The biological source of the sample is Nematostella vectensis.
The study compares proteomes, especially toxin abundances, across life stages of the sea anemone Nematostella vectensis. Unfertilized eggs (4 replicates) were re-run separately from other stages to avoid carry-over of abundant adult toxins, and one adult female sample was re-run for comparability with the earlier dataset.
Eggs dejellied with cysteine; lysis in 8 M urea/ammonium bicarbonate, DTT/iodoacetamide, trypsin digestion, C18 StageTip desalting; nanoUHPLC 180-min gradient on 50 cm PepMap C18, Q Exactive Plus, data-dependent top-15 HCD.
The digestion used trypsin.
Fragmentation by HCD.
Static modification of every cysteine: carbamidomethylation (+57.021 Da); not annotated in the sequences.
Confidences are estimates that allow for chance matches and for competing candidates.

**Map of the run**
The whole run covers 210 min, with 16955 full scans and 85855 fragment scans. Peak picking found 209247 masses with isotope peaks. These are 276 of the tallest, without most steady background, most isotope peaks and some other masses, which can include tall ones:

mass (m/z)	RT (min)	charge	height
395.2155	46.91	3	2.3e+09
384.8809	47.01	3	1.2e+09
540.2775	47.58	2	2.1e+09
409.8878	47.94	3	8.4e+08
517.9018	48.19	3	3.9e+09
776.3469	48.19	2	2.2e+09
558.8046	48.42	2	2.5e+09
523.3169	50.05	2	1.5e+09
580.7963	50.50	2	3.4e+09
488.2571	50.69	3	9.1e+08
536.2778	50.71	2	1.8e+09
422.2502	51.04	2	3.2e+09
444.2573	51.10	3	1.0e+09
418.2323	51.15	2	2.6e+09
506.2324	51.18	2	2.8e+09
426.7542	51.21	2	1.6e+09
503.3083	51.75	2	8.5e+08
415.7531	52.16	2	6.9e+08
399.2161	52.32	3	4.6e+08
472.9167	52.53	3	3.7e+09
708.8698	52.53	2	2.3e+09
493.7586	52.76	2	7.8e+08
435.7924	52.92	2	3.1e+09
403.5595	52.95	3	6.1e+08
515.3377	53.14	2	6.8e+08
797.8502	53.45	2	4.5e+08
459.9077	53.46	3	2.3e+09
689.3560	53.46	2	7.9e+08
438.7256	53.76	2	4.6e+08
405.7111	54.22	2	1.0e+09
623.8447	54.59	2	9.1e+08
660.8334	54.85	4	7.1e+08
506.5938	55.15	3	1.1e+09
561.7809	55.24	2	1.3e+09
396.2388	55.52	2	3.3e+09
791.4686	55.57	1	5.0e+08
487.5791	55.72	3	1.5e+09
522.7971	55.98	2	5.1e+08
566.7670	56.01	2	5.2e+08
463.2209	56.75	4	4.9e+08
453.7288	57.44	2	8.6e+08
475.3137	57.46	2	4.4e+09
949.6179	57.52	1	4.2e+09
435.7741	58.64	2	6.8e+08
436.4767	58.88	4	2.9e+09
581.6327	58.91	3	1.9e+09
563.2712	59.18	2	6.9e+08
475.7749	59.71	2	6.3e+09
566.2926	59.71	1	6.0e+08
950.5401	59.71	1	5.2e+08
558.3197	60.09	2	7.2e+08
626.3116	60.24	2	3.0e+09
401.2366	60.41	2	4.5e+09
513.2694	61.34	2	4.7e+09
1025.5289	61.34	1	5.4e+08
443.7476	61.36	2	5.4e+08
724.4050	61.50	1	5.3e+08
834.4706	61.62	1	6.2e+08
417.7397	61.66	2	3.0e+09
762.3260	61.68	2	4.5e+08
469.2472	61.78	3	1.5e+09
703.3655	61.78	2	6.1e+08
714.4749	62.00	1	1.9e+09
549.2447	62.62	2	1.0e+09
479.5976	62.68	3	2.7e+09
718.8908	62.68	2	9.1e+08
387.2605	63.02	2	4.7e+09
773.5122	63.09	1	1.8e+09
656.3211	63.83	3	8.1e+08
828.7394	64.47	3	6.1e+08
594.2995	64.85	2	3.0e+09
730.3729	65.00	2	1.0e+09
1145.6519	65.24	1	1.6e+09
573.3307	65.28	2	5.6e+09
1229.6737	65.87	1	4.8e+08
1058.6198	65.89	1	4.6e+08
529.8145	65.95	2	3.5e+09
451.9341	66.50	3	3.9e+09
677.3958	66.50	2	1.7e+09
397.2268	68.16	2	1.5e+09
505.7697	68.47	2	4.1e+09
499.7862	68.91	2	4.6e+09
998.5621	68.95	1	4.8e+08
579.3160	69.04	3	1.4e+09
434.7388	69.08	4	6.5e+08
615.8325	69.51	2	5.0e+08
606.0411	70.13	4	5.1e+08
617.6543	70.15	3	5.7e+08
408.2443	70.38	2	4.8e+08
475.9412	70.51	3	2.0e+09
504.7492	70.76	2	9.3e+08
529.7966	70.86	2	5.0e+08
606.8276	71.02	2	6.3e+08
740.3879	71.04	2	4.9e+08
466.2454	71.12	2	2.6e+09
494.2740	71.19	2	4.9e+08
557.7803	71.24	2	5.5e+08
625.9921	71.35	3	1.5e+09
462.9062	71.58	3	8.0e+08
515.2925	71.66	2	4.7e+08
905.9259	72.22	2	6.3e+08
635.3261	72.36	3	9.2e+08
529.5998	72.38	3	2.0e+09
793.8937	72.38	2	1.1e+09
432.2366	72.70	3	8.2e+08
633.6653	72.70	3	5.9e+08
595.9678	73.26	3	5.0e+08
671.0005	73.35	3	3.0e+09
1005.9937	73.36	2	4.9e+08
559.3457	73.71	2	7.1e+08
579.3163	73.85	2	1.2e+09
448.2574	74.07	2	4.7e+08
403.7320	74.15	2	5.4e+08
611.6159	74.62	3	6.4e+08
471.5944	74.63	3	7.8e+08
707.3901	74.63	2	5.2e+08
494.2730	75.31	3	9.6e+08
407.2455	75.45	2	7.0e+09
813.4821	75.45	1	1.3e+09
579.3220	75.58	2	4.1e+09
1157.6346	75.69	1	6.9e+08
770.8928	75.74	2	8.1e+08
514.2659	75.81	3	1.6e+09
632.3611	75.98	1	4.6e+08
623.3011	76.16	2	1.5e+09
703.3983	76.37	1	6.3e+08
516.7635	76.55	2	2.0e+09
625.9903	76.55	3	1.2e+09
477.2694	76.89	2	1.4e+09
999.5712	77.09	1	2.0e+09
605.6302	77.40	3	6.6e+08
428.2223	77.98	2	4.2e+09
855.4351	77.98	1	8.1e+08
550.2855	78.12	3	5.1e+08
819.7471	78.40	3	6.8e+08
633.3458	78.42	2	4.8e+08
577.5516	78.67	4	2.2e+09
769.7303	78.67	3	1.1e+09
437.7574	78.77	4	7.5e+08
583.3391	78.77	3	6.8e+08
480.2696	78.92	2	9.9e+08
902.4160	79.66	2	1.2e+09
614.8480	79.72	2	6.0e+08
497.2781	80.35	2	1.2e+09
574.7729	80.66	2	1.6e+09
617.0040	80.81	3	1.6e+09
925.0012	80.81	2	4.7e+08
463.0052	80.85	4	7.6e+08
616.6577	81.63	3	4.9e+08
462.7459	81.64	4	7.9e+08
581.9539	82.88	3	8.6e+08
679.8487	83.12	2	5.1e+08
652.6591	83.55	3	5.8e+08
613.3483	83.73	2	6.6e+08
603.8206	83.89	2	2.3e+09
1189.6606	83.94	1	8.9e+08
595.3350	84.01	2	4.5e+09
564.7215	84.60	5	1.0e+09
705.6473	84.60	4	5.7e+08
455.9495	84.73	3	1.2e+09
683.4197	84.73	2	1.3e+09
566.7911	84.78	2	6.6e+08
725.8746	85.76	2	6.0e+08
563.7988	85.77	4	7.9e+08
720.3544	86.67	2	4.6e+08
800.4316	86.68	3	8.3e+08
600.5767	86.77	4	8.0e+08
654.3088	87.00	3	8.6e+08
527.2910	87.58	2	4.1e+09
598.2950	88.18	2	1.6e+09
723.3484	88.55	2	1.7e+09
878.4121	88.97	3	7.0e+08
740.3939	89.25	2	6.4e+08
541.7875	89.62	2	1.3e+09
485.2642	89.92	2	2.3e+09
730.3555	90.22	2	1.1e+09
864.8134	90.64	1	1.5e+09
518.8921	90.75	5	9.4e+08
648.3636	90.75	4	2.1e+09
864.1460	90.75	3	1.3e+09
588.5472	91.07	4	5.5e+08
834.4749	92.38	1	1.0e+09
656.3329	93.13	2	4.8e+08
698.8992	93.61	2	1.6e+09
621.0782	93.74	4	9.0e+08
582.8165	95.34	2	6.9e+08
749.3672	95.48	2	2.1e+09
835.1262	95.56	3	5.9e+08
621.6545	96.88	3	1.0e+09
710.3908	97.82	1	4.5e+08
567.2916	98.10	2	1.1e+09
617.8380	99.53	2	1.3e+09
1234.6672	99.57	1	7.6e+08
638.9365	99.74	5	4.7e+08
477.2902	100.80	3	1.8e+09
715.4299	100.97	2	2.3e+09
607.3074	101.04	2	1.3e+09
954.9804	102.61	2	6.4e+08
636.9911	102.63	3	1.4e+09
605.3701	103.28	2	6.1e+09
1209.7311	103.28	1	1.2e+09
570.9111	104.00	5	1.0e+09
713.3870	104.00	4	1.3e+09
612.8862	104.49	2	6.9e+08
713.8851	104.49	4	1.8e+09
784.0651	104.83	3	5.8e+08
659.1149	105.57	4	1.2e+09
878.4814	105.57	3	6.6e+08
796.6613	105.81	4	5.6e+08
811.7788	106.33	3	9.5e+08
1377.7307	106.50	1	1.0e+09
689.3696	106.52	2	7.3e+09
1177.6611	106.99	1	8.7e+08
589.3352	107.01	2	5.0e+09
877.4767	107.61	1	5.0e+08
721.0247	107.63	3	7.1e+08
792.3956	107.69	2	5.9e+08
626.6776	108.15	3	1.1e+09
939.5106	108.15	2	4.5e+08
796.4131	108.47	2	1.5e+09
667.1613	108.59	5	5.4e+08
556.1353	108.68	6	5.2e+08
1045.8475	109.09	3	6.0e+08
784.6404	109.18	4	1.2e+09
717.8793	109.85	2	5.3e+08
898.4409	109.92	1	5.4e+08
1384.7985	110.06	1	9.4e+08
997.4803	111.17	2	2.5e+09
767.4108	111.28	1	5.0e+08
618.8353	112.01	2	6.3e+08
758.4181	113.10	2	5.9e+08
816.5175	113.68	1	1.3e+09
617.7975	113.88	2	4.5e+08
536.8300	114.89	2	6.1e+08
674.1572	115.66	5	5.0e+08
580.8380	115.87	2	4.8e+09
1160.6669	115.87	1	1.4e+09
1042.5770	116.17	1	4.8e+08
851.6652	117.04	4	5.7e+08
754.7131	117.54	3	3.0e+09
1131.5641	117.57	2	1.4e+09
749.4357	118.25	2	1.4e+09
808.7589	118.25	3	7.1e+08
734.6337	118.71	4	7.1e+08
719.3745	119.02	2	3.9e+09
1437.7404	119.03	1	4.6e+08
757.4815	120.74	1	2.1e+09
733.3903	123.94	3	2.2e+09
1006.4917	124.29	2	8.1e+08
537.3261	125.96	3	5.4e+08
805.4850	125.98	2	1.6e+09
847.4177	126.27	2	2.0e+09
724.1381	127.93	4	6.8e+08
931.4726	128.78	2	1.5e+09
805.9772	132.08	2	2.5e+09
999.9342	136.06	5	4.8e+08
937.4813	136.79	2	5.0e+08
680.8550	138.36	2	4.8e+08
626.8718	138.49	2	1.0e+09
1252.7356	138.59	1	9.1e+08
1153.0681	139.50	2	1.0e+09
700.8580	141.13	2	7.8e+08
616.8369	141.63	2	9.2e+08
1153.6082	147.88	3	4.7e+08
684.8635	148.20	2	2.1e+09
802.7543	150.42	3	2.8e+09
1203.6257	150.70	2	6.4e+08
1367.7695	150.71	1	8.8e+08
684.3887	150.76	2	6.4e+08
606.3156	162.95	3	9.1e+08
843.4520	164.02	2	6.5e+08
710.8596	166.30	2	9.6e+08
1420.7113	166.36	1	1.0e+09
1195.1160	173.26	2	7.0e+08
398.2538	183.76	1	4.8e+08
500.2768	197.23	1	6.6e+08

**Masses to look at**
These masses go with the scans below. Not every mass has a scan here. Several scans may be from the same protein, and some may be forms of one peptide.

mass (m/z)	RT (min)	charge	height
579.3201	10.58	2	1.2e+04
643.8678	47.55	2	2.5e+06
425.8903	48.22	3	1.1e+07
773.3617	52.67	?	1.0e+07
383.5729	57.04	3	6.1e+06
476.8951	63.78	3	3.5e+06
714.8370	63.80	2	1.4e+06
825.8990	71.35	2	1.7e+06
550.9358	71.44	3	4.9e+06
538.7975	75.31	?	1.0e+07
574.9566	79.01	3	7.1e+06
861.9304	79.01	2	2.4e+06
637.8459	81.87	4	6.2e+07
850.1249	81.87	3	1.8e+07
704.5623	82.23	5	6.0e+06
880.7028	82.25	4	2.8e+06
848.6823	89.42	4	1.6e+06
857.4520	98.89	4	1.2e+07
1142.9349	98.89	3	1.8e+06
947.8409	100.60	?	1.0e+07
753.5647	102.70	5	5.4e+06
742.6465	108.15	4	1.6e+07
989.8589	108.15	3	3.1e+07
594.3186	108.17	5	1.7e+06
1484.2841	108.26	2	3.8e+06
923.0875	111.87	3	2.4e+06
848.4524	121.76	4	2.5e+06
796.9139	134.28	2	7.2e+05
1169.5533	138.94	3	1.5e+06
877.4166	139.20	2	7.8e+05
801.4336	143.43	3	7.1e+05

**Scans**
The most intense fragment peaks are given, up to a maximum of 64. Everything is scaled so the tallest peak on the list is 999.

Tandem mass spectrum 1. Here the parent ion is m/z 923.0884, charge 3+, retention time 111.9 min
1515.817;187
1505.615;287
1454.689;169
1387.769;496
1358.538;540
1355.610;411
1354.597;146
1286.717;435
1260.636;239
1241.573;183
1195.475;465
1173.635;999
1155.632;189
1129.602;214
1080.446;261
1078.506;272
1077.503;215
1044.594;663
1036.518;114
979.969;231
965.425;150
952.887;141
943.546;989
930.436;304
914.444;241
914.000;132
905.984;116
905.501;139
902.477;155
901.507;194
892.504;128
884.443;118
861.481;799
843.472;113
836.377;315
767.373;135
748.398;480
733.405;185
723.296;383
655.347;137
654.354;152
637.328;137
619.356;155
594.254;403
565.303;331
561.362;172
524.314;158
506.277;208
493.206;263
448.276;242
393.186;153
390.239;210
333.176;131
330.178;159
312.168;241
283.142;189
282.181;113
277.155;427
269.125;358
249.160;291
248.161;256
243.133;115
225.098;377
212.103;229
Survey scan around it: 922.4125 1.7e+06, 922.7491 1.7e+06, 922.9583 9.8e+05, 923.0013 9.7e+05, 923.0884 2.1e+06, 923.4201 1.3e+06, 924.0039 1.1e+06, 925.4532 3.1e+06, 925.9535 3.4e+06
Peak annotations: 333.176 is y3, 493.206 is y4, 594.254 is y5, 723.296 is y6, 836.377 is y7, 965.425 is y8, 1080.446 is y9, 1195.475 is y10, 1358.538 is y11, 1505.615 is y12, 952.887 is y16 2+, 225.098 is b2, 393.186 is b4, 619.356 is b6, 748.398 is b7, 861.481 is b8, 1129.602 is b11, 565.303 is b11 2+, 1260.636 is b12, 843.472 is b8-H2O, 1077.503 is b19-H2O 2+, 269.125 is int(PNG), 282.181 is int(PAI)
Best hit: SHPAILELPNGMFYDDELETCADK with an M+2 precursor
How sure: secure

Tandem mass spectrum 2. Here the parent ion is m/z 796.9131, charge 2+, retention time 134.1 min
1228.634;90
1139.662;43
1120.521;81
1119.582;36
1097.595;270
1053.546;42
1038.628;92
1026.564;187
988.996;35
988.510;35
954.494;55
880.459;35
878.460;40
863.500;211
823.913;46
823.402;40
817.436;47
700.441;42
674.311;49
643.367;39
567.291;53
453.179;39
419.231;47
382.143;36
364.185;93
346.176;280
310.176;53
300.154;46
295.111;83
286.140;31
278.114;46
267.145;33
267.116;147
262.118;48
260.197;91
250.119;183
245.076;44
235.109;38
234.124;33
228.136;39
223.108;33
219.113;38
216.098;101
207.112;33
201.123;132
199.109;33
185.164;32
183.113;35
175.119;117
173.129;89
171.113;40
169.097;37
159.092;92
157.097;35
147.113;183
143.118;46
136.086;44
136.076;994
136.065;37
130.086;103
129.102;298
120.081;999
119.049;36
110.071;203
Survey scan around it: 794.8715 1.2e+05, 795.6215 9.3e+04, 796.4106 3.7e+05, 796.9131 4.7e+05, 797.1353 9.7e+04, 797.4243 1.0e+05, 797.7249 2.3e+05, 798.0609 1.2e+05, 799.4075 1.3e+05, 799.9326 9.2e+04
Peak annotations: nothing assigned
Best hit: no reliable match

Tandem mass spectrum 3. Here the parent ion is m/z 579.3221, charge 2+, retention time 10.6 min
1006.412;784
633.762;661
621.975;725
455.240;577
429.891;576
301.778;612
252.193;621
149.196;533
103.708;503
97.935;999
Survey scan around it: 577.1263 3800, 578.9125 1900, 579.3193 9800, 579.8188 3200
Peak annotations: 455.240 is b4
Best hit: RPNSLTISNR
How sure: outside chance

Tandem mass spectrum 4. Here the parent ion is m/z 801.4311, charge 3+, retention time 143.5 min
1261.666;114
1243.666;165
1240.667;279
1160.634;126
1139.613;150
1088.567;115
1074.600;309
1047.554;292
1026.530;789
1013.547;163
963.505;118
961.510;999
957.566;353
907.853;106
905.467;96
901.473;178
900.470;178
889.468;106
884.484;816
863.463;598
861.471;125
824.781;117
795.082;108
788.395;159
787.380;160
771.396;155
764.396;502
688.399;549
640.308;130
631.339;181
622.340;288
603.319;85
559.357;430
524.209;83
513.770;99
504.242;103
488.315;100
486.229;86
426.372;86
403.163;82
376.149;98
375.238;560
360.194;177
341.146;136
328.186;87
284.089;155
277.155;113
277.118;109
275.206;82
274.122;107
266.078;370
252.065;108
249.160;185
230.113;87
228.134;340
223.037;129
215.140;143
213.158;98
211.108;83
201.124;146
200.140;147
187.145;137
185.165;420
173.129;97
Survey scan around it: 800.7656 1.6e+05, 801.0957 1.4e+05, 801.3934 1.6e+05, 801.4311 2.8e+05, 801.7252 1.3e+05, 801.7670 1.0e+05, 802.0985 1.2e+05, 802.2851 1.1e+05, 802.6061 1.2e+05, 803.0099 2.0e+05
Peak annotations: 275.206 is y2, 764.396 is y6, 863.463 is y7, 1026.530 is y8, 513.770 is y8 2+, 1139.613 is y9, 1240.667 is y10, 771.396 is b7, 884.484 is b8, 1047.554 is b9, 1160.634 is b10, 1261.666 is b11, 631.339 is b11 2+, 640.308 is b6-H2O, 1243.666 is b11-H2O, 622.340 is b11-H2O 2+, 795.082 is precursor-NH3 3+, 403.163 is int(ECL)
Best hit: SEADRVLIYLTLYVSECLKK with an M+2 precursor
How sure: probable

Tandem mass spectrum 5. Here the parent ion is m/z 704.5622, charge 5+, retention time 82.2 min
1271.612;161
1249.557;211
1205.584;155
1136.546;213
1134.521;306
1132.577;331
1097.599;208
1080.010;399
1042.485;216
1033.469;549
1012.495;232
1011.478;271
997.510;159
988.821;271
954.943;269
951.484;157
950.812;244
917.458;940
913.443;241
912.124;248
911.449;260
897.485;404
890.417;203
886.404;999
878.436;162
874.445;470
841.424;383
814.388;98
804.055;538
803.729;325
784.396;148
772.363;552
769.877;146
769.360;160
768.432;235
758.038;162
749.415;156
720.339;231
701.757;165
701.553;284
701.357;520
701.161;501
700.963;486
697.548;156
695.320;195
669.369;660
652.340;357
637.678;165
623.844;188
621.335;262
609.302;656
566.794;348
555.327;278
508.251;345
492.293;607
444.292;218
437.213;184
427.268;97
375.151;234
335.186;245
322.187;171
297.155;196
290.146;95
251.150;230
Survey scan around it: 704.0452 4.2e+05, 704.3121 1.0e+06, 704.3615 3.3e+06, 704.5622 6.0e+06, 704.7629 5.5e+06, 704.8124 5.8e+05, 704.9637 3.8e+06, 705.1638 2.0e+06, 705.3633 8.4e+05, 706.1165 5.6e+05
Peak annotations: 322.187 is y2, 492.293 is y4, 621.335 is y5, 784.396 is y6, 913.443 is y7, 1042.485 is y8, 1271.612 is y10, 769.360 is y12 2+, 890.417 is y15 2+, 954.943 is y16 2+, 1011.478 is y17 2+, 1080.010 is y18 2+, 720.339 is y18 3+, 1136.546 is y19 2+, 758.038 is y19 3+, 803.729 is y20 3+, 841.424 is y21 3+, 874.445 is y22 3+, 917.458 is y23 3+, 427.268 is b4, 555.327 is b5, 669.369 is b6, 335.186 is b6 2+, 768.432 is b7, 897.485 is b8, 623.844 is b11 2+, 912.124 is b24 3+, 297.155 is b3-NH3, 652.340 is b6-NH3, 700.963 is precursor-NH3 5+, 251.150 is int(IH), 437.213 is int(HIEG), 701.161 is precursor-NH3 5+ 13C, 701.357 is precursor-NH3 5+ 13C2, 701.553 is precursor-NH3 5+ 13C3
Best hit: KANLQNVEVIHIHIEGNAEHTKEEYEGIFR with an M+1 precursor
How sure: secure

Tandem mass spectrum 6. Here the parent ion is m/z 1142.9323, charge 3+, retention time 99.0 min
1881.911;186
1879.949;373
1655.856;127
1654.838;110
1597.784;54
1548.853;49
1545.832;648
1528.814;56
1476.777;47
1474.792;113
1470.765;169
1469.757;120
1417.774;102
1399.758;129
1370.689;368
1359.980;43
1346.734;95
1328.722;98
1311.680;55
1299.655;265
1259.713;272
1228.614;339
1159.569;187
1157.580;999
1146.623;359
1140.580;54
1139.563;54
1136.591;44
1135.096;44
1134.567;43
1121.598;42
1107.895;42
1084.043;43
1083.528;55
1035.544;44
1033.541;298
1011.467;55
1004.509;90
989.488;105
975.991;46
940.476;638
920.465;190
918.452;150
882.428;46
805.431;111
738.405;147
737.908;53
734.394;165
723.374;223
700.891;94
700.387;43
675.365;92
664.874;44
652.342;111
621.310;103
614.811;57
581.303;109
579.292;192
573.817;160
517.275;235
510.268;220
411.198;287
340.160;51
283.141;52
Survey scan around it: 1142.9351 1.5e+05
Peak annotations: 675.365 is y6, 918.452 is y9, 989.488 is y10, 1157.580 is y12, 579.292 is y12 2+, 1228.614 is y13, 614.811 is y13 2+, 1299.655 is y14, 1370.689 is y15, 1469.757 is y16, 1654.838 is y19, 1879.949 is y22, 940.476 is y22 2+, 975.991 is y23 2+, 1004.509 is y24 2+, 621.310 is b6, 734.394 is b7, 805.431 is b8, 920.465 is b9, 1033.541 is b10, 517.275 is b10 2+, 1146.623 is b11, 573.817 is b11 2+, 1259.713 is b12, 1346.734 is b13, 1417.774 is b14, 1474.792 is b15, 737.908 is b15 2+, 1545.832 is b16, 1139.563 is y12-H2O, 1328.722 is b13-H2O, 664.874 is b13-H2O 2+, 1399.758 is b14-H2O, 700.387 is b14-H2O 2+, 1528.814 is b16-NH3, 1136.591 is precursor-NH3 3+, 283.141 is int(GAPG), 340.160 is int(PGAGG), 411.198 is int(PGAGGA), 700.891 is b14-H2O 2+ 13C, 738.405 is b15 2+ 13C, 1470.765 is y16 13C
Best hit: ALQGHNIADLILSAGAPGAGGAVAAAPAAGGEAKAEEK with an M+2 precursor
How sure: secure

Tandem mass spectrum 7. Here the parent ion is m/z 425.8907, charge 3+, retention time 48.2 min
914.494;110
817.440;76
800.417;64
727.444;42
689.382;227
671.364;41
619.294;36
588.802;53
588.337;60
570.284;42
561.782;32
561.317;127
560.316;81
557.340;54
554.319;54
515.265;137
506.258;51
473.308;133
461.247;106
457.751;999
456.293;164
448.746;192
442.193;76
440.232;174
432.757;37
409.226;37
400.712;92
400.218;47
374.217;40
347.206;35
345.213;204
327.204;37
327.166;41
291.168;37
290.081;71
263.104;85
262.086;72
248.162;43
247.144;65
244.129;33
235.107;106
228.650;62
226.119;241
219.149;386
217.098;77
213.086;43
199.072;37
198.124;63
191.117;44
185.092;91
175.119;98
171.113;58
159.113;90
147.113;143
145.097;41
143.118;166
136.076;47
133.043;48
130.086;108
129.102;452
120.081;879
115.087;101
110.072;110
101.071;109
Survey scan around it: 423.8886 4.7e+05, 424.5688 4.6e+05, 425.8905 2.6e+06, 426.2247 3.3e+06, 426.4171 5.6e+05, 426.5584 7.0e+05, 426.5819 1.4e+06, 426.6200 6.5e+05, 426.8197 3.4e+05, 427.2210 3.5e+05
Peak annotations: 147.113 is y1, 248.162 is y2, 345.213 is y3, 473.308 is y4, 588.337 is y5, 689.382 is y6, 817.440 is y7, 409.226 is y7 2+, 914.494 is y8, 457.751 is y8 2+, 515.265 is y9 2+, 588.802 is y10 2+, 247.144 is b2, 129.102 is y1-H2O, 130.086 is y1-NH3, 327.204 is y3-H2O, 800.417 is y7-NH3, 400.218 is y7-H2O 2+, 400.712 is y7-NH3 2+, 448.746 is y8-H2O 2+, 506.258 is y9-H2O 2+, 219.149 is a2, 185.092 is int(DP-CO), 198.124 is int(PQ-CO), 213.086 is int(DP), 226.119 is int(PQ), 235.107 is int(FD-CO), 244.129 is int(DK), 263.104 is int(FD), 327.166 is int(PQT), 442.193 is int(DPQT), 570.284 is int(PQTDK), 101.071 is imm Q, 120.081 is imm F
Best hit: VFDPQTDKPTK
How sure: secure

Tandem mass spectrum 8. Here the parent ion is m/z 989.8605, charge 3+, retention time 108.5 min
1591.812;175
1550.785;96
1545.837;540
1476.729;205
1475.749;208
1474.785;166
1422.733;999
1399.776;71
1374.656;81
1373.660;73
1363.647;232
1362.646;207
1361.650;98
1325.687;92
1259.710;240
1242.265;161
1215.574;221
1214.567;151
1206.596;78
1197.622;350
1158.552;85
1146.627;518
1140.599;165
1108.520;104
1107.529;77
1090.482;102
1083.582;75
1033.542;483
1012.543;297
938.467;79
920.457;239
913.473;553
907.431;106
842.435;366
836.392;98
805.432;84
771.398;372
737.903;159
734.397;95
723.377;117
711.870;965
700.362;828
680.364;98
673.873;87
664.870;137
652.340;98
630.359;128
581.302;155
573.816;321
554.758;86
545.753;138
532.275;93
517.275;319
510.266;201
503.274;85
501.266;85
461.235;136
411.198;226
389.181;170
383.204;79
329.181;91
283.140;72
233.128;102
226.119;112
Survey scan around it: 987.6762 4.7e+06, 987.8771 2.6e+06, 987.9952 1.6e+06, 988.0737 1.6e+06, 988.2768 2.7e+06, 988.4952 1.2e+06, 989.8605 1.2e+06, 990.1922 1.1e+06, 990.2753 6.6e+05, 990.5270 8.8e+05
Peak annotations: 461.235 is y5, 532.275 is y6, 700.362 is y8, 771.398 is y9, 842.435 is y10, 913.473 is y11, 1012.543 is y12, 1083.582 is y13, 1140.599 is y14, 1197.622 is y15, 1325.687 is y17, 1422.733 is y18, 711.870 is y18 2+, 1550.785 is y20, 734.397 is b7, 805.432 is b8, 920.457 is b9, 1033.542 is b10, 517.275 is b10 2+, 1146.627 is b11, 573.816 is b11 2+, 1259.710 is b12, 630.359 is b12 2+, 673.873 is b13 2+, 737.903 is b15 2+, 1545.837 is b16, 329.181 is y3-H2O, 1475.749 is y19-H2O, 664.870 is b13-H2O 2+, 1399.776 is b14-H2O, 226.119 is int(GAP), 283.140 is int(GAPG), 411.198 is int(PGAGGA)
Best hit: ALQGHNIADLILSAGAPGAGGAVAAAPAAGGEAK
How sure: secure

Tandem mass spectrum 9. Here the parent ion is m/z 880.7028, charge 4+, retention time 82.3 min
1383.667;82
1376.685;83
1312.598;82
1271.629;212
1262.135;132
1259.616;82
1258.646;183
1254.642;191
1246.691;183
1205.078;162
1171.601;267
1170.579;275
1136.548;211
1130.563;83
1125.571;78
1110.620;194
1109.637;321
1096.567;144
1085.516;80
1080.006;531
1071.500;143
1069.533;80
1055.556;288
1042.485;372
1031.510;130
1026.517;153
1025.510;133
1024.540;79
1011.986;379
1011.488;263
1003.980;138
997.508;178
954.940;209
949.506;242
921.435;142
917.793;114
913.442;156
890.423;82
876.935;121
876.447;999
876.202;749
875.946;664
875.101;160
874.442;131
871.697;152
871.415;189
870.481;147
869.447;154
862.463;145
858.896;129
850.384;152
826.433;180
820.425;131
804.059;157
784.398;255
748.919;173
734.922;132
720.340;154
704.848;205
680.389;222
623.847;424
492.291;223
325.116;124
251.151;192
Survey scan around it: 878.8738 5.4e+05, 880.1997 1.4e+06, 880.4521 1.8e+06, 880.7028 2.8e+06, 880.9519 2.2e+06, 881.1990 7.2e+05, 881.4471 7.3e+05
Peak annotations: 492.291 is y4, 784.398 is y6, 913.442 is y7, 1042.485 is y8, 1170.579 is y9, 1271.629 is y10, 704.848 is y11 2+, 890.423 is y15 2+, 954.940 is y16 2+, 1011.488 is y17 2+, 1080.006 is y18 2+, 720.340 is y18 3+, 1136.548 is y19 2+, 1205.078 is y20 2+, 874.442 is y22 3+, 1130.563 is y29 3+, 1109.637 is b10, 1246.691 is b11, 623.847 is b11 2+, 680.389 is b12 2+, 748.919 is b13 2+, 1055.556 is b19 2+, 1071.500 is y18-NH3 2+, 875.946 is precursor-NH3 4+, 251.151 is int(IH), 876.202 is precursor-NH3 4+ 13C, 876.447 is precursor-NH3 4+ 13C2, 1011.986 is y17 2+ 13C
Best hit: KANLQNVEVIHIHIEGNAEHTKEEYEGIFR with an M+2 precursor
How sure: secure

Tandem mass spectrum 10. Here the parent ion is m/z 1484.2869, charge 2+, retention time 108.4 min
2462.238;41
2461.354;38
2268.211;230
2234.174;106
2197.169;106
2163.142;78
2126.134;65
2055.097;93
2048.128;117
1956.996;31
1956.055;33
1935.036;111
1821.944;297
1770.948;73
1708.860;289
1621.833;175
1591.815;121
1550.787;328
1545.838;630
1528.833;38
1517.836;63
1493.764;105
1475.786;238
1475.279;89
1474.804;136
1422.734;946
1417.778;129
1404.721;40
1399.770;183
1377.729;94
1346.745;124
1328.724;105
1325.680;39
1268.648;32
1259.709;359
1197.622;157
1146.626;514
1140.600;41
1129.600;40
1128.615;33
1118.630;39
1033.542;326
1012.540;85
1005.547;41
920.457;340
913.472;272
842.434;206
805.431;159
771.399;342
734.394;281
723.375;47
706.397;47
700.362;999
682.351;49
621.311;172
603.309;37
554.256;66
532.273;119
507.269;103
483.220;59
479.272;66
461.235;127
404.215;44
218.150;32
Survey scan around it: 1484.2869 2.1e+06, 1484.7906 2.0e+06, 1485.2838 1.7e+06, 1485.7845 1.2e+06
Same neutral mass as scan 8, in a different charge state and at about the same time. The peaks in common include scan 8's y10, y11, y12, y14, y15, y17, y18 and y20.
Peak annotations: 218.150 is y2, 404.215 is y4, 461.235 is y5, 532.273 is y6, 603.309 is y7, 700.362 is y8, 771.399 is y9, 842.434 is y10, 913.472 is y11, 1012.540 is y12, 1140.600 is y14, 1197.622 is y15, 1268.648 is y16, 1325.680 is y17, 1422.734 is y18, 1493.764 is y19, 1550.787 is y20, 1621.833 is y21, 1708.860 is y22, 1821.944 is y23, 1935.036 is y24, 2048.128 is y25, 2163.142 is y26, 2234.174 is y27, 507.269 is b5, 621.311 is b6, 734.394 is b7, 805.431 is b8, 920.457 is b9, 1033.542 is b10, 1146.626 is b11, 1259.709 is b12, 1346.745 is b13, 1417.778 is b14, 1474.804 is b15, 1545.838 is b16, 1770.948 is b19, 2055.097 is b23, 2126.134 is b24, 2197.169 is b25, 2268.211 is b26, 682.351 is y8-H2O, 1404.721 is y18-H2O, 1128.615 is b11-H2O, 1129.600 is b11-NH3, 1328.724 is b13-H2O, 1399.770 is b14-H2O, 479.272 is a5, 706.397 is a7, 1005.547 is a10, 1118.630 is a11, 1517.836 is a16, 1475.279 is precursor-H2O 2+, 483.220 is int(PAAGGE), 1475.786 is precursor-H2O 2+ 13C
Best hit: ALQGHNIADLILSAGAPGAGGAVAAAPAAGGEAK
How sure: secure

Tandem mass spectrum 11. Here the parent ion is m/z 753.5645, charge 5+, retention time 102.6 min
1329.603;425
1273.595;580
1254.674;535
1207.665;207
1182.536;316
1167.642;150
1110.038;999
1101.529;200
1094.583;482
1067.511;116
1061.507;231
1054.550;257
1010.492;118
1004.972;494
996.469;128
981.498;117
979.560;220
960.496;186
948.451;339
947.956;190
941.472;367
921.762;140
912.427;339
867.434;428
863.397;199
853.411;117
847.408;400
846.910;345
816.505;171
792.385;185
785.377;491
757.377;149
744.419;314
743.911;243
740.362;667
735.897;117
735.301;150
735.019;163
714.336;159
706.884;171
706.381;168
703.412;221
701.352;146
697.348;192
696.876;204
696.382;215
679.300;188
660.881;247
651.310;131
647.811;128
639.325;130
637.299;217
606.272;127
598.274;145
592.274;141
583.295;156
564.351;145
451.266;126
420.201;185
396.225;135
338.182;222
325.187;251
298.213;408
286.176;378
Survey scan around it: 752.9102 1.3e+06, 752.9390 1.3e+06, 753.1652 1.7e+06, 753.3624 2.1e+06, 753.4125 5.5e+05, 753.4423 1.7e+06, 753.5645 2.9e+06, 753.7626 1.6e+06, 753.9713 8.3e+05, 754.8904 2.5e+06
Peak annotations: 420.201 is y3, 606.272 is y5, 735.301 is y6, 1273.595 is y11, 637.299 is y11 2+, 701.352 is y12 2+, 846.910 is y14 2+, 912.427 is y15 2+, 947.956 is y16 2+, 1004.972 is y17 2+, 1061.507 is y18 2+, 1110.038 is y19 2+, 740.362 is y19 3+, 921.762 is y25 3+, 286.176 is b3, 996.469 is y17-NH3 2+, 1101.529 is y19-NH3 2+, 981.498 is b9-H2O, 325.187 is int(PLN), 396.225 is int(PLNA), 847.408 is y14 2+ 13C, 948.451 is y16 2+ 13C
Best hit: TLAMANFHLPGDAGFPLNAMYQKPANKQEADNMR with an M+2 precursor
How sure: probable

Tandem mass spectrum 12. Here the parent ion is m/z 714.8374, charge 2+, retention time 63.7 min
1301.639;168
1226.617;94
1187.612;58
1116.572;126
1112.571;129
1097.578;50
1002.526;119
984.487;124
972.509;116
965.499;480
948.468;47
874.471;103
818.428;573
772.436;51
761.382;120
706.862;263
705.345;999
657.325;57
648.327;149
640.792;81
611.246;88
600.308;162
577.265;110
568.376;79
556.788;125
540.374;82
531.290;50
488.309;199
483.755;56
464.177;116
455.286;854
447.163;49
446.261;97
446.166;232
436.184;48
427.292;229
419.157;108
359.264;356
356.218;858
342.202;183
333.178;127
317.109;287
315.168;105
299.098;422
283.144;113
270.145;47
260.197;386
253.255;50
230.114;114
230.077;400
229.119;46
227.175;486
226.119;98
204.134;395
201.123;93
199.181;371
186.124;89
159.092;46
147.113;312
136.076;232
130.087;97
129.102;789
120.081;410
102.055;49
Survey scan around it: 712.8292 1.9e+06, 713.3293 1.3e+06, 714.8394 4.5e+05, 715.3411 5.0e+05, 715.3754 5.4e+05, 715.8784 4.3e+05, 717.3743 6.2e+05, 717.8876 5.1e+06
Peak annotations: 147.113 is y1, 648.327 is y5, 705.345 is y6, 818.428 is y7, 965.499 is y8, 1112.571 is y9, 556.788 is y9 2+, 600.308 is y10 2+, 657.325 is y11 2+, 230.077 is b2, 317.109 is b3, 464.177 is b4, 611.246 is b5, 129.102 is y1-H2O, 130.087 is y1-NH3, 948.468 is y8-NH3, 299.098 is b3-H2O, 446.166 is b4-H2O, 436.184 is a4, 120.081 is imm F
Best hit: DNSFFIGANCRK
How sure: secure

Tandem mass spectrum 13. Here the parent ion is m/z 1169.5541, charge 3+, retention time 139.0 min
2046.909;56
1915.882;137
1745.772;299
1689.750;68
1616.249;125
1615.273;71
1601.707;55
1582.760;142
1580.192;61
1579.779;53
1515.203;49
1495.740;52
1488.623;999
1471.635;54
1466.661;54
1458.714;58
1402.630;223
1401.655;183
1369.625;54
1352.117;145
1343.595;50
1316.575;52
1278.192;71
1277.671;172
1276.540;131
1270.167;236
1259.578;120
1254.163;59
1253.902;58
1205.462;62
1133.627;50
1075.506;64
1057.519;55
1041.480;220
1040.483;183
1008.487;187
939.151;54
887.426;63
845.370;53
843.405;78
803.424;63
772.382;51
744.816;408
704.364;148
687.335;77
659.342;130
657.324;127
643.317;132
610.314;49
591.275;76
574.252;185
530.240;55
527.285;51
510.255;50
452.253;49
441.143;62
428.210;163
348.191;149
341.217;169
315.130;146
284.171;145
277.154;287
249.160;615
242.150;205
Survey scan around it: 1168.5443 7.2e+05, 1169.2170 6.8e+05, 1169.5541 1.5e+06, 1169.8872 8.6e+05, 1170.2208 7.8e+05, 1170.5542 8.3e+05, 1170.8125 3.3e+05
Peak annotations: 284.171 is y2, 530.240 is y4, 643.317 is y5, 843.405 is y7, 1276.540 is y10, 1488.623 is y12, 744.816 is y12 2+, 1601.707 is y13, 1745.772 is y15, 1915.882 is y17, 2046.909 is y18, 1316.575 is y24 2+, 1352.117 is y25 2+, 1401.655 is y26 2+, 1515.203 is y28 2+, 1615.273 is y30 2+, 277.154 is b2, 348.191 is b3, 591.275 is b5, 704.364 is b6, 803.424 is b7, 1343.595 is y25-NH3 2+, 574.252 is b5-NH3, 687.335 is b6-NH3, 249.160 is a2, 242.150 is int(LQ), 315.130 is int(AEN), 428.210 is int(IAEN)
Best hit: YIAENLVADGATLQMGIGSIPDCCLAELMDHK with an M+1 precursor
How sure: secure

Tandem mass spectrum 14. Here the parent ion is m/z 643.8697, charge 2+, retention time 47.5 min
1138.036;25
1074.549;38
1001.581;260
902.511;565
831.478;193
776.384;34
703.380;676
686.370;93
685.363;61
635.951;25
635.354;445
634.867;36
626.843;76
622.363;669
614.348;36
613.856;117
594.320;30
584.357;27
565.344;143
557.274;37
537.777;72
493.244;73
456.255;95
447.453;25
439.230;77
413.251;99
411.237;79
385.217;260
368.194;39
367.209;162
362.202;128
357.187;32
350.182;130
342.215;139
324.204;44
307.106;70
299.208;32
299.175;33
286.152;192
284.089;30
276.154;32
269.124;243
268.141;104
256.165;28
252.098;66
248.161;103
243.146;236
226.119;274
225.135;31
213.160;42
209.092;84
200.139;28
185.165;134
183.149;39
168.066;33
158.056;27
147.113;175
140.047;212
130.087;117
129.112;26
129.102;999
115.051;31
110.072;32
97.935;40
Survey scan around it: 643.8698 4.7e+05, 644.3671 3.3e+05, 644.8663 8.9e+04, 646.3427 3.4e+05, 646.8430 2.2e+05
Peak annotations: nothing assigned
Best hit: no peptide assigned

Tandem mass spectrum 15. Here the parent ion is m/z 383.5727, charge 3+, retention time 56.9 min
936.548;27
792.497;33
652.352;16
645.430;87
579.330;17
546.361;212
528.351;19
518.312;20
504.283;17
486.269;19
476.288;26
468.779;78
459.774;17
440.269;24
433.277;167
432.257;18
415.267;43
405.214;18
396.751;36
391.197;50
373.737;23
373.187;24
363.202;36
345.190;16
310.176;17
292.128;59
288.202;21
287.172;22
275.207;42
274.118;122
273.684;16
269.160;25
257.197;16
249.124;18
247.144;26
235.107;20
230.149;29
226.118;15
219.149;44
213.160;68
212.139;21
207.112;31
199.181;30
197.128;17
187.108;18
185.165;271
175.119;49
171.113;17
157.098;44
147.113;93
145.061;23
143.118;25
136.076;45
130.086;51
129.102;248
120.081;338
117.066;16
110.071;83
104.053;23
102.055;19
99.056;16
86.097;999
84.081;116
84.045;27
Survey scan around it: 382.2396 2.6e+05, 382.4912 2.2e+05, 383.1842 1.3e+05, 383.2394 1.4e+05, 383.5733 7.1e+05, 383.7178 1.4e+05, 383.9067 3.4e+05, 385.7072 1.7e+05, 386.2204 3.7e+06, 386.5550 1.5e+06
Peak annotations: 147.113 is y1, 275.207 is y2, 433.277 is y4, 546.361 is y5, 273.684 is y5 2+, 645.430 is y6, 792.497 is y7, 396.751 is y7 2+, 440.269 is y8 2+, 936.548 is y9, 468.779 is y9 2+, 518.312 is y10 2+, 213.160 is b2, 504.283 is b5, 129.102 is y1-H2O, 130.086 is y1-NH3, 257.197 is y2-H2O, 415.267 is y4-H2O, 528.351 is y5-H2O, 459.774 is y9-H2O 2+, 486.269 is b5-H2O, 185.165 is a2, 476.288 is a5, 117.066 is int(GS-CO), 143.118 is int(IG-CO), 145.061 is int(GS), 157.098 is int(VG), 171.113 is int(IG), 207.112 is int(SF-CO), 212.139 is int(TK-H2O), 219.149 is int(FV-CO), 230.149 is int(TK), 235.107 is int(SF), 247.144 is int(FV), 269.160 is int(GTK-H2O), 274.118 is int(GSF-H2O), 287.172 is int(GTK), 292.128 is int(GSF), 391.197 is int(VGSF), 84.081 is imm K-NH3, 86.097 is imm L/I, 120.081 is imm F
Best hit: IVGSFVIGTKK
How sure: secure

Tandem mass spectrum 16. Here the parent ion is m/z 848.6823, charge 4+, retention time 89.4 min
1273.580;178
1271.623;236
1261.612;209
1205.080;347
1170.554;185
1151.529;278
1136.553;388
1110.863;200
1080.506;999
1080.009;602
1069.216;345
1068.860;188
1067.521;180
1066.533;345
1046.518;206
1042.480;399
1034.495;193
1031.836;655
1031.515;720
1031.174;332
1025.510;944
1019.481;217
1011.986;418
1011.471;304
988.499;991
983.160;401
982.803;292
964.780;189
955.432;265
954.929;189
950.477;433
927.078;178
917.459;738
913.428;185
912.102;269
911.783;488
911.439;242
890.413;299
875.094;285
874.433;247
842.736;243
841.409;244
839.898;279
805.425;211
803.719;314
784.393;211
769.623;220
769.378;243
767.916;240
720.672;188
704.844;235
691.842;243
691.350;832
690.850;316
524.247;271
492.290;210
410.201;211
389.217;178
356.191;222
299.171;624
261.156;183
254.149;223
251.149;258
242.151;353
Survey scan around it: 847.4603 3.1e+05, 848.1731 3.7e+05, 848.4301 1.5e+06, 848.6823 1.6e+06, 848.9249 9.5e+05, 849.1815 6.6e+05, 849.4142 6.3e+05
Peak annotations: 492.290 is y4, 784.393 is y6, 913.428 is y7, 1042.480 is y8, 1170.554 is y9, 1271.623 is y10, 704.844 is y11 2+, 890.413 is y15 2+, 954.929 is y16 2+, 1011.471 is y17 2+, 1080.009 is y18 2+, 1136.553 is y19 2+, 1205.080 is y20 2+, 803.719 is y20 3+, 1261.612 is y21 2+, 841.409 is y21 3+, 874.433 is y22 3+, 917.459 is y23 3+, 950.477 is y24 3+, 988.499 is y25 3+, 1031.174 is y26 3+, 1068.860 is y27 3+, 299.171 is b3, 769.378 is b7, 410.201 is b4-NH3, 524.247 is b5-NH3, 242.151 is int(LQ), 251.149 is int(IH), 261.156 is int(IF), 356.191 is int(NLQ), 955.432 is y16 2+ 13C, 1031.515 is y26 3+ 13C, 1080.506 is y18 2+ 13C
Best hit: ANLQNVEVIHIHIEGNAEHTKEEYEGIFR with an M+2 precursor
How sure: secure

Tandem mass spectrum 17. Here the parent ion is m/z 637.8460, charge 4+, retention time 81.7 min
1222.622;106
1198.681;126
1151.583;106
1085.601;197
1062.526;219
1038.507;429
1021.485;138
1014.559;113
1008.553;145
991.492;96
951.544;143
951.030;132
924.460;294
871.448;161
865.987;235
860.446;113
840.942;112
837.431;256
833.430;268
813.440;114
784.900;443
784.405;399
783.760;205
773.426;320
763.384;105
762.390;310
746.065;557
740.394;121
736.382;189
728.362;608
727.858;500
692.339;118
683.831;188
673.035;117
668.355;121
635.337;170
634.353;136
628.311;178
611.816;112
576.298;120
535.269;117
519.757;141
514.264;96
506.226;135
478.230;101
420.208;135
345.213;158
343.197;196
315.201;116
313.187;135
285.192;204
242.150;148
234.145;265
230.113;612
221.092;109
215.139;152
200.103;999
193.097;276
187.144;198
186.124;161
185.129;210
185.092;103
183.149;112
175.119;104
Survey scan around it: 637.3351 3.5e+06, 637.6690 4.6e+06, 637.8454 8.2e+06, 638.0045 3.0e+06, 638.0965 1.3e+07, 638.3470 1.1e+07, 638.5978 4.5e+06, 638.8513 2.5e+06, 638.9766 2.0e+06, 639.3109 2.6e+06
Peak annotations: 234.145 is y2, 420.208 is y4, 635.337 is y6, 736.382 is y7, 837.431 is y8, 924.460 is y9, 1038.507 is y10, 519.757 is y10 2+, 1151.583 is y11, 576.298 is y11 2+, 1222.622 is y12, 611.816 is y12 2+, 668.355 is y13 2+, 773.426 is y15 2+, 865.987 is y17 2+, 951.030 is y19 2+, 1008.553 is y20 2+, 746.065 is y22 3+, 783.760 is y23 3+, 200.103 is b3, 313.187 is b4, 1021.485 is y10-NH3, 285.192 is a4, 185.129 is int(AL), 186.124 is int(GK), 193.097 is int(GY-CO), 221.092 is int(GY), 242.150 is int(ALG)
Best hit: GAALGYDGLGKPILALNSTTSKGESK
How sure: secure

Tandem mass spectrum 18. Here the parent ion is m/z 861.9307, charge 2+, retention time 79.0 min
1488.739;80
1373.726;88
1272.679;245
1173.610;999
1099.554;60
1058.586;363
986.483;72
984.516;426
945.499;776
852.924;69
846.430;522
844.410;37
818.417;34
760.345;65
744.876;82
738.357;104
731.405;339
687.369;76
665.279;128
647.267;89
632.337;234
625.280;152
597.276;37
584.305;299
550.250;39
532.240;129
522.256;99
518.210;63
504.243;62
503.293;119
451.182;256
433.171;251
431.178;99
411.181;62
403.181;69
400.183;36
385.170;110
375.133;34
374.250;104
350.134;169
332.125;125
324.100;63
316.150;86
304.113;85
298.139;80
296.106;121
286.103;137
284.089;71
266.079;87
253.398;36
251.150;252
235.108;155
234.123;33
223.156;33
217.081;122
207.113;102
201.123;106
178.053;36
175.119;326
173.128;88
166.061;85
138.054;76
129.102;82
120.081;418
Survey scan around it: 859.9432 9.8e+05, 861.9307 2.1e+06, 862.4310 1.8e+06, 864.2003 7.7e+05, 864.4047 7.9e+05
Peak annotations: 175.119 is y1, 374.250 is y3, 503.293 is y4, 632.337 is y5, 731.405 is y6, 846.430 is y7, 945.499 is y8, 1058.586 is y9, 1173.610 is y10, 1272.679 is y11, 1373.726 is y12, 687.369 is y12 2+, 744.876 is y13 2+, 235.108 is b2, 350.134 is b3, 451.182 is b4, 550.250 is b5, 665.279 is b6, 332.125 is b3-H2O, 433.171 is b4-H2O, 532.240 is b5-H2O, 647.267 is b6-H2O, 760.345 is b7-H2O, 207.113 is a2, 522.256 is a5, 852.924 is precursor-H2O 2+, 173.128 is int(TV-CO), 201.123 is int(TV), 217.081 is int(DT), 286.103 is int(SDT-H2O), 298.139 is int(DTV-H2O), 304.113 is int(SDT), 316.150 is int(DTV), 403.181 is int(SDTV), 431.178 is int(DTVD), 120.081 is imm F
Best hit: FSDTVDIVDVEEAKR
How sure: secure

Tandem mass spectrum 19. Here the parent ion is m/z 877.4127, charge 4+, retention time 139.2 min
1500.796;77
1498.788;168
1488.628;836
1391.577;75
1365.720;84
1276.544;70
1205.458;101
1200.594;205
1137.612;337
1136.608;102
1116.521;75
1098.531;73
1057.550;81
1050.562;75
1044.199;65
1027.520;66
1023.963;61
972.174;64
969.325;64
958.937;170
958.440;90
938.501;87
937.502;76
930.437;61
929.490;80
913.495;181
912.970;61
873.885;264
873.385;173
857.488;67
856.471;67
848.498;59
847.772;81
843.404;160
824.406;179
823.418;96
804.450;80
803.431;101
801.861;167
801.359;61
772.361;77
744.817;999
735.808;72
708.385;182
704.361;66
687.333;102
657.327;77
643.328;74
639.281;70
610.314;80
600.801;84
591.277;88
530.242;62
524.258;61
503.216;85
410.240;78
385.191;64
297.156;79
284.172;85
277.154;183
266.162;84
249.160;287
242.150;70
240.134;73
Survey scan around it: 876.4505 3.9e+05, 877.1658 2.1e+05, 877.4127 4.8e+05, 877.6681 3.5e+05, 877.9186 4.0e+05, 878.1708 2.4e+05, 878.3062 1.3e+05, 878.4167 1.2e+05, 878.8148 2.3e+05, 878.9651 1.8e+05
Peak annotations: 284.172 is y2, 530.242 is y4, 643.328 is y5, 772.361 is y6, 843.404 is y7, 1116.521 is y9, 1276.544 is y10, 1391.577 is y11, 1488.628 is y12, 744.817 is y12 2+, 801.359 is y13 2+, 873.385 is y15 2+, 958.440 is y17 2+, 1023.963 is y18 2+, 277.154 is b2, 591.277 is b5, 704.361 is b6, 803.431 is b7, 266.162 is y2-H2O, 735.808 is y12-H2O 2+, 687.333 is b6-NH3, 1200.594 is b12-H2O, 249.160 is a2, 242.150 is int(LQ), 801.861 is y13 2+ 13C, 873.885 is y15 2+ 13C, 958.937 is y17 2+ 13C
Best hit: YIAENLVADGATLQMGIGSIPDCCLAELMDHK with an M+1 precursor
How sure: favoured
Next best: YIAENLVADGATLQ[+0.9840]MGIGSIPDCCLAELMDHK - outside chance
A deamidated peptide is hard to tell from a heavier isotope of the unmodified one.

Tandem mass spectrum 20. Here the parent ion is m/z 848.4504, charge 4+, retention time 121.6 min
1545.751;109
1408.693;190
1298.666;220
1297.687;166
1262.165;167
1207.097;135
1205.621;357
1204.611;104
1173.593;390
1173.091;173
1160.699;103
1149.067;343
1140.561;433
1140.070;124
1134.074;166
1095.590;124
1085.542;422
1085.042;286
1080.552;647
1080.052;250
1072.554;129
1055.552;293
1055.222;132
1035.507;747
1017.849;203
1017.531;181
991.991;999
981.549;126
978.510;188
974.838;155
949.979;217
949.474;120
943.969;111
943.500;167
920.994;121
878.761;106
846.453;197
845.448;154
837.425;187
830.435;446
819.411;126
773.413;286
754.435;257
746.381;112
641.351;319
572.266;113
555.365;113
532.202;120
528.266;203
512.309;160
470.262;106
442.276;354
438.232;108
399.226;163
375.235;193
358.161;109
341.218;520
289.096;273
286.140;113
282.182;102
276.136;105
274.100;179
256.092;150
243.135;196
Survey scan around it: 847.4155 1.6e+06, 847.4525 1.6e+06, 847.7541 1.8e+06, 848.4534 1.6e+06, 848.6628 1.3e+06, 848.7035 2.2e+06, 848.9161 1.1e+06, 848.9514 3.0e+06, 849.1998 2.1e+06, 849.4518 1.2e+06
Peak annotations: 375.235 is y3, 773.413 is y7, 830.435 is y8, 1204.611 is y11, 1408.693 is y13, 1545.751 is y14, 837.425 is y15 2+, 991.991 is y18 2+, 1035.507 is y19 2+, 1085.042 is y20 2+, 1149.067 is y21 2+, 1205.621 is y22 2+, 1262.165 is y23 2+, 1297.687 is y24 2+, 1017.531 is y28 3+, 1055.222 is y29 3+, 341.218 is b3, 470.262 is b4, 981.549 is b9, 1140.070 is y21-H2O 2+, 1140.561 is y21-NH3 2+, 243.135 is int(IE), 286.140 is int(DVA), 358.161 is int(ELD), 399.226 is int(LDVA), 438.232 is int(PPDK), 1055.552 is y29 3+ 13C, 1085.542 is y20 2+ 13C
Best hit: NLIELDVALIQVSPPDKHGFCTLGPSVDVTR
How sure: secure

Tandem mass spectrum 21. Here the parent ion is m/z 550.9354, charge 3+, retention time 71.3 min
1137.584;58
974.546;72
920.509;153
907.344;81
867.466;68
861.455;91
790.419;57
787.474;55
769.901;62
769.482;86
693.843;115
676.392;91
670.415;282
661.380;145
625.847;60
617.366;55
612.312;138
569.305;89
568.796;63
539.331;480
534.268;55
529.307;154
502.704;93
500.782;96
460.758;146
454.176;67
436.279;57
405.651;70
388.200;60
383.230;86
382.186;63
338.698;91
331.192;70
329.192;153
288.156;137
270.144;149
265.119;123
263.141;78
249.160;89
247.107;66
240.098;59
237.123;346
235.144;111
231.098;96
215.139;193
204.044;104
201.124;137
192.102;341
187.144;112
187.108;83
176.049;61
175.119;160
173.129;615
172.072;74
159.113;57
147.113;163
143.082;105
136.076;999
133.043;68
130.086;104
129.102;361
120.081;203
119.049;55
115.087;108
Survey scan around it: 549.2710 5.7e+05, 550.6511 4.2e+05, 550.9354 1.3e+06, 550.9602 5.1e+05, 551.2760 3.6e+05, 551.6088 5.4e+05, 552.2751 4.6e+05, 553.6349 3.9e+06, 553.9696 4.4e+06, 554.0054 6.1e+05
Peak annotations: 175.119 is y1, 329.192 is y3, 539.331 is y5, 676.392 is y6, 338.698 is y6 2+, 920.509 is y8, 460.758 is y8 2+, 568.796 is y10 2+, 612.312 is y11 2+, 693.843 is y12 2+, 265.119 is b2, 247.107 is b2-H2O, 237.123 is a2, 382.186 is int(PFH), 120.081 is imm F, 136.076 is imm Y
Best hit: YTYSSEPFHPLPGR
How sure: secure

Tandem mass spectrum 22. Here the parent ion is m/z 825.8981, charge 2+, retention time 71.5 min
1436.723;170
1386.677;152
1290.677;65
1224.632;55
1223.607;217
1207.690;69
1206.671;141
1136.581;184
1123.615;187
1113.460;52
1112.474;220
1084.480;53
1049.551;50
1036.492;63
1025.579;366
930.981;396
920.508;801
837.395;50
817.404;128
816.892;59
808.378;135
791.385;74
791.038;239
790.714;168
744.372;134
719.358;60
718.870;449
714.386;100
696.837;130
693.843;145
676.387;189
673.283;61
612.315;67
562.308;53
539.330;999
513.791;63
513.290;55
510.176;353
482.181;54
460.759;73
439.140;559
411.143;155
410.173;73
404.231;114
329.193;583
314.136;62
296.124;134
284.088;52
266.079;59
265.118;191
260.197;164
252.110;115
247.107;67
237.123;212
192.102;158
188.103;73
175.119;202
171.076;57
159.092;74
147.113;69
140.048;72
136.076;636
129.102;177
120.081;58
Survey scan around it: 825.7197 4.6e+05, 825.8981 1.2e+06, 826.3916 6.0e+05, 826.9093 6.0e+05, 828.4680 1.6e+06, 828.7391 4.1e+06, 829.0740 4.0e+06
The same neutral mass as scan 21, at another charge and at about the same time. Recurring here: scan 21's y1, y3, y5, y6, y8, y8 2+, y11 2+ and y12 2+.
Peak annotations: 175.119 is y1, 329.193 is y3, 539.330 is y5, 676.387 is y6, 920.508 is y8, 460.759 is y8 2+, 1049.551 is y9, 1136.581 is y10, 1223.607 is y11, 612.315 is y11 2+, 1386.677 is y12, 693.843 is y12 2+, 744.372 is y13 2+, 265.118 is b2, 1112.474 is b9, 247.107 is b2-H2O, 410.173 is b3-H2O, 237.123 is a2, 816.892 is precursor-H2O 2+, 296.124 is int(SEP-H2O), 314.136 is int(SEP), 120.081 is imm F, 136.076 is imm Y
Best hit: YTYSSEPFHPLPGR
How sure: secure

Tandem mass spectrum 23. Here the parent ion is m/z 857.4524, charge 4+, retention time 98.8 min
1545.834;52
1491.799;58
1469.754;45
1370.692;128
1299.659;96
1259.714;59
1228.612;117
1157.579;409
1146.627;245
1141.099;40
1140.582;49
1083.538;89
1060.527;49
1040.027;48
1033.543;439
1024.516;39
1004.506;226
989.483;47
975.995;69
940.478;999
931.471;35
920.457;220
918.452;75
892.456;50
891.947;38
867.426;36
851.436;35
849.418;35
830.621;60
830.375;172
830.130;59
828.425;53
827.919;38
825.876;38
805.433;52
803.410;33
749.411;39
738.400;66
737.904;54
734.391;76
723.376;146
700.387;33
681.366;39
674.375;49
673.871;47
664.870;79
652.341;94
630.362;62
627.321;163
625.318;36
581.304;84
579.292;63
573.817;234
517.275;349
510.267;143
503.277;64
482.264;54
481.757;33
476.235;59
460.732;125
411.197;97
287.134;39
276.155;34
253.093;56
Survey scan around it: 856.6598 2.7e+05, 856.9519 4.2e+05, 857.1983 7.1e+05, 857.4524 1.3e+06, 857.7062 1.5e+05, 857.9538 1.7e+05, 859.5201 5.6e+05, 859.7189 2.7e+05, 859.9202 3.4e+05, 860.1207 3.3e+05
Peak annotations: 276.155 is y2, 476.235 is y4, 918.452 is y9, 989.483 is y10, 1060.527 is y11, 1157.579 is y12, 579.292 is y12 2+, 1228.612 is y13, 1299.659 is y14, 1370.692 is y15, 1469.754 is y16, 827.919 is y19 2+, 891.947 is y21 2+, 940.478 is y22 2+, 627.321 is y22 3+, 975.995 is y23 2+, 1004.506 is y24 2+, 1040.027 is y25 2+, 1083.538 is y26 2+, 734.391 is b7, 805.433 is b8, 920.457 is b9, 460.732 is b9 2+, 1033.543 is b10, 517.275 is b10 2+, 1146.627 is b11, 573.817 is b11 2+, 1259.714 is b12, 630.362 is b12 2+, 673.871 is b13 2+, 737.904 is b15 2+, 1545.834 is b16, 931.471 is y22-H2O 2+, 664.870 is b13-H2O 2+, 700.387 is b14-H2O 2+, 287.134 is int(SAGA), 411.197 is int(PGAGGA), 674.375 is b13 2+ 13C, 738.400 is b15 2+ 13C, 828.425 is y19 2+ 13C, 892.456 is y21 2+ 13C
Best hit: ALQGHNIADLILSAGAPGAGGAVAAAPAAGGEAKAEEK with an M+2 precursor
How sure: secure

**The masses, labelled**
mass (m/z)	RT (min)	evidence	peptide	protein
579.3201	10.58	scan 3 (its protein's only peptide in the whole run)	RPNSLTISNR (only a guess)	ELK (A0A089PG55), if the peptide is right (rests on one peptide)
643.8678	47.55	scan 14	unlabelled	-
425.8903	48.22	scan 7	VFDPQTDKPTK	Actin-related protein 2/3 complex subunit 3 (A7SA67)
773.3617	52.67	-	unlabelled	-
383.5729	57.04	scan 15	IVGSFVIGTKK	Uncharacterized protein (A7SYK6)
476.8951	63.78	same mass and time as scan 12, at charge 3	DNSFFIGANCRK	Uncharacterized protein (A7SYK6)
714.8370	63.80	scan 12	DNSFFIGANCRK	Uncharacterized protein (A7SYK6)
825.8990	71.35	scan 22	YTYSSEPFHPLPGR	Uncharacterized protein (A7SYK6)
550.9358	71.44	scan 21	YTYSSEPFHPLPGR	Uncharacterized protein (A7SYK6)
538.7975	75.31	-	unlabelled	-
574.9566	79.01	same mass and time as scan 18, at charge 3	FSDTVDIVDVEEAKR	MCM AAA-lid domain-containing protein (A7T9E8)
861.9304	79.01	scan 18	FSDTVDIVDVEEAKR	MCM AAA-lid domain-containing protein (A7T9E8)
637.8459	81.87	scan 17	GAALGYDGLGKPILALNSTTSKGESK	Uncharacterized protein (A7SYK6)
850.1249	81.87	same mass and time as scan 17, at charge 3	GAALGYDGLGKPILALNSTTSKGESK	Uncharacterized protein (A7SYK6)
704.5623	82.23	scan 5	KANLQNVEVIHIHIEGNAEHTKEEYEGIFR with an M+1 precursor	Uncharacterized protein (A7SYK6)
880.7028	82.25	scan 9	KANLQNVEVIHIHIEGNAEHTKEEYEGIFR with an M+2 precursor	Uncharacterized protein (A7SYK6)
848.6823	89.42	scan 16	ANLQNVEVIHIHIEGNAEHTKEEYEGIFR with an M+2 precursor	Uncharacterized protein (A7SYK6)
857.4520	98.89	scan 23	ALQGHNIADLILSAGAPGAGGAVAAAPAAGGEAKAEEK with an M+2 precursor	Large ribosomal subunit protein P1 (A7S837)
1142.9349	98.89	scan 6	ALQGHNIADLILSAGAPGAGGAVAAAPAAGGEAKAEEK with an M+2 precursor	Large ribosomal subunit protein P1 (A7S837)
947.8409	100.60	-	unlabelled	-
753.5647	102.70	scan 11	TLAMANFHLPGDAGFPLNAMYQKPANKQEADNMR with an M+2 precursor	Actin-related protein 2/3 complex subunit 3 (A7SA67)
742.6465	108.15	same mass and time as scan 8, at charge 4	ALQGHNIADLILSAGAPGAGGAVAAAPAAGGEAK	Large ribosomal subunit protein P1 (A7S837)
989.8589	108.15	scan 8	ALQGHNIADLILSAGAPGAGGAVAAAPAAGGEAK	Large ribosomal subunit protein P1 (A7S837)
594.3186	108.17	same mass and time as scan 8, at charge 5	ALQGHNIADLILSAGAPGAGGAVAAAPAAGGEAK	Large ribosomal subunit protein P1 (A7S837)
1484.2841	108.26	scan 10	ALQGHNIADLILSAGAPGAGGAVAAAPAAGGEAK	Large ribosomal subunit protein P1 (A7S837)
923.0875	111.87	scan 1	SHPAILELPNGMFYDDELETCADK with an M+2 precursor	RNA helicase (A7SP82)
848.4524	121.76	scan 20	NLIELDVALIQVSPPDKHGFCTLGPSVDVTR	Uncharacterized protein (A7SYK6)
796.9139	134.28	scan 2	unlabelled	-
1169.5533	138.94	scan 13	YIAENLVADGATLQMGIGSIPDCCLAELMDHK with an M+1 precursor	Uncharacterized protein (A7SYK6)
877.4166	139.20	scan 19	YIAENLVADGATLQMGIGSIPDCCLAELMDHK with an M+1 precursor (uncertain)	Uncharacterized protein (A7SYK6)
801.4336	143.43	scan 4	SEADRVLIYLTLYVSECLKK with an M+2 precursor	Actin-related protein 2/3 complex subunit 3 (A7SA67)

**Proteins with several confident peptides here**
- Scans 4, 7 and 11: 3 peptides of Actin-related protein 2/3 complex subunit 3 (NEMVEDRAFT_v1g235176, A7SA67). These scans cover residues 60-79, 95-128 and 146-156 of its 176 residues.
- Scans 5, 9, 12, 13, 15, 16, 17, 19, 20, 21 and 22: 8 peptides of Uncharacterized protein (NEMVEDRAFT_v1g237598, A7SYK6). These scans cover residues 42-55, 97-138, 162-192, 251-282, 316-326 and 394-419 of its 488 residues.
- Scans 6, 8, 10 and 23: 2 peptides of Large ribosomal subunit protein P1 (NEMVEDRAFT_v1g186829, A7S837). These scans cover residues 50-87 of its 110 residues.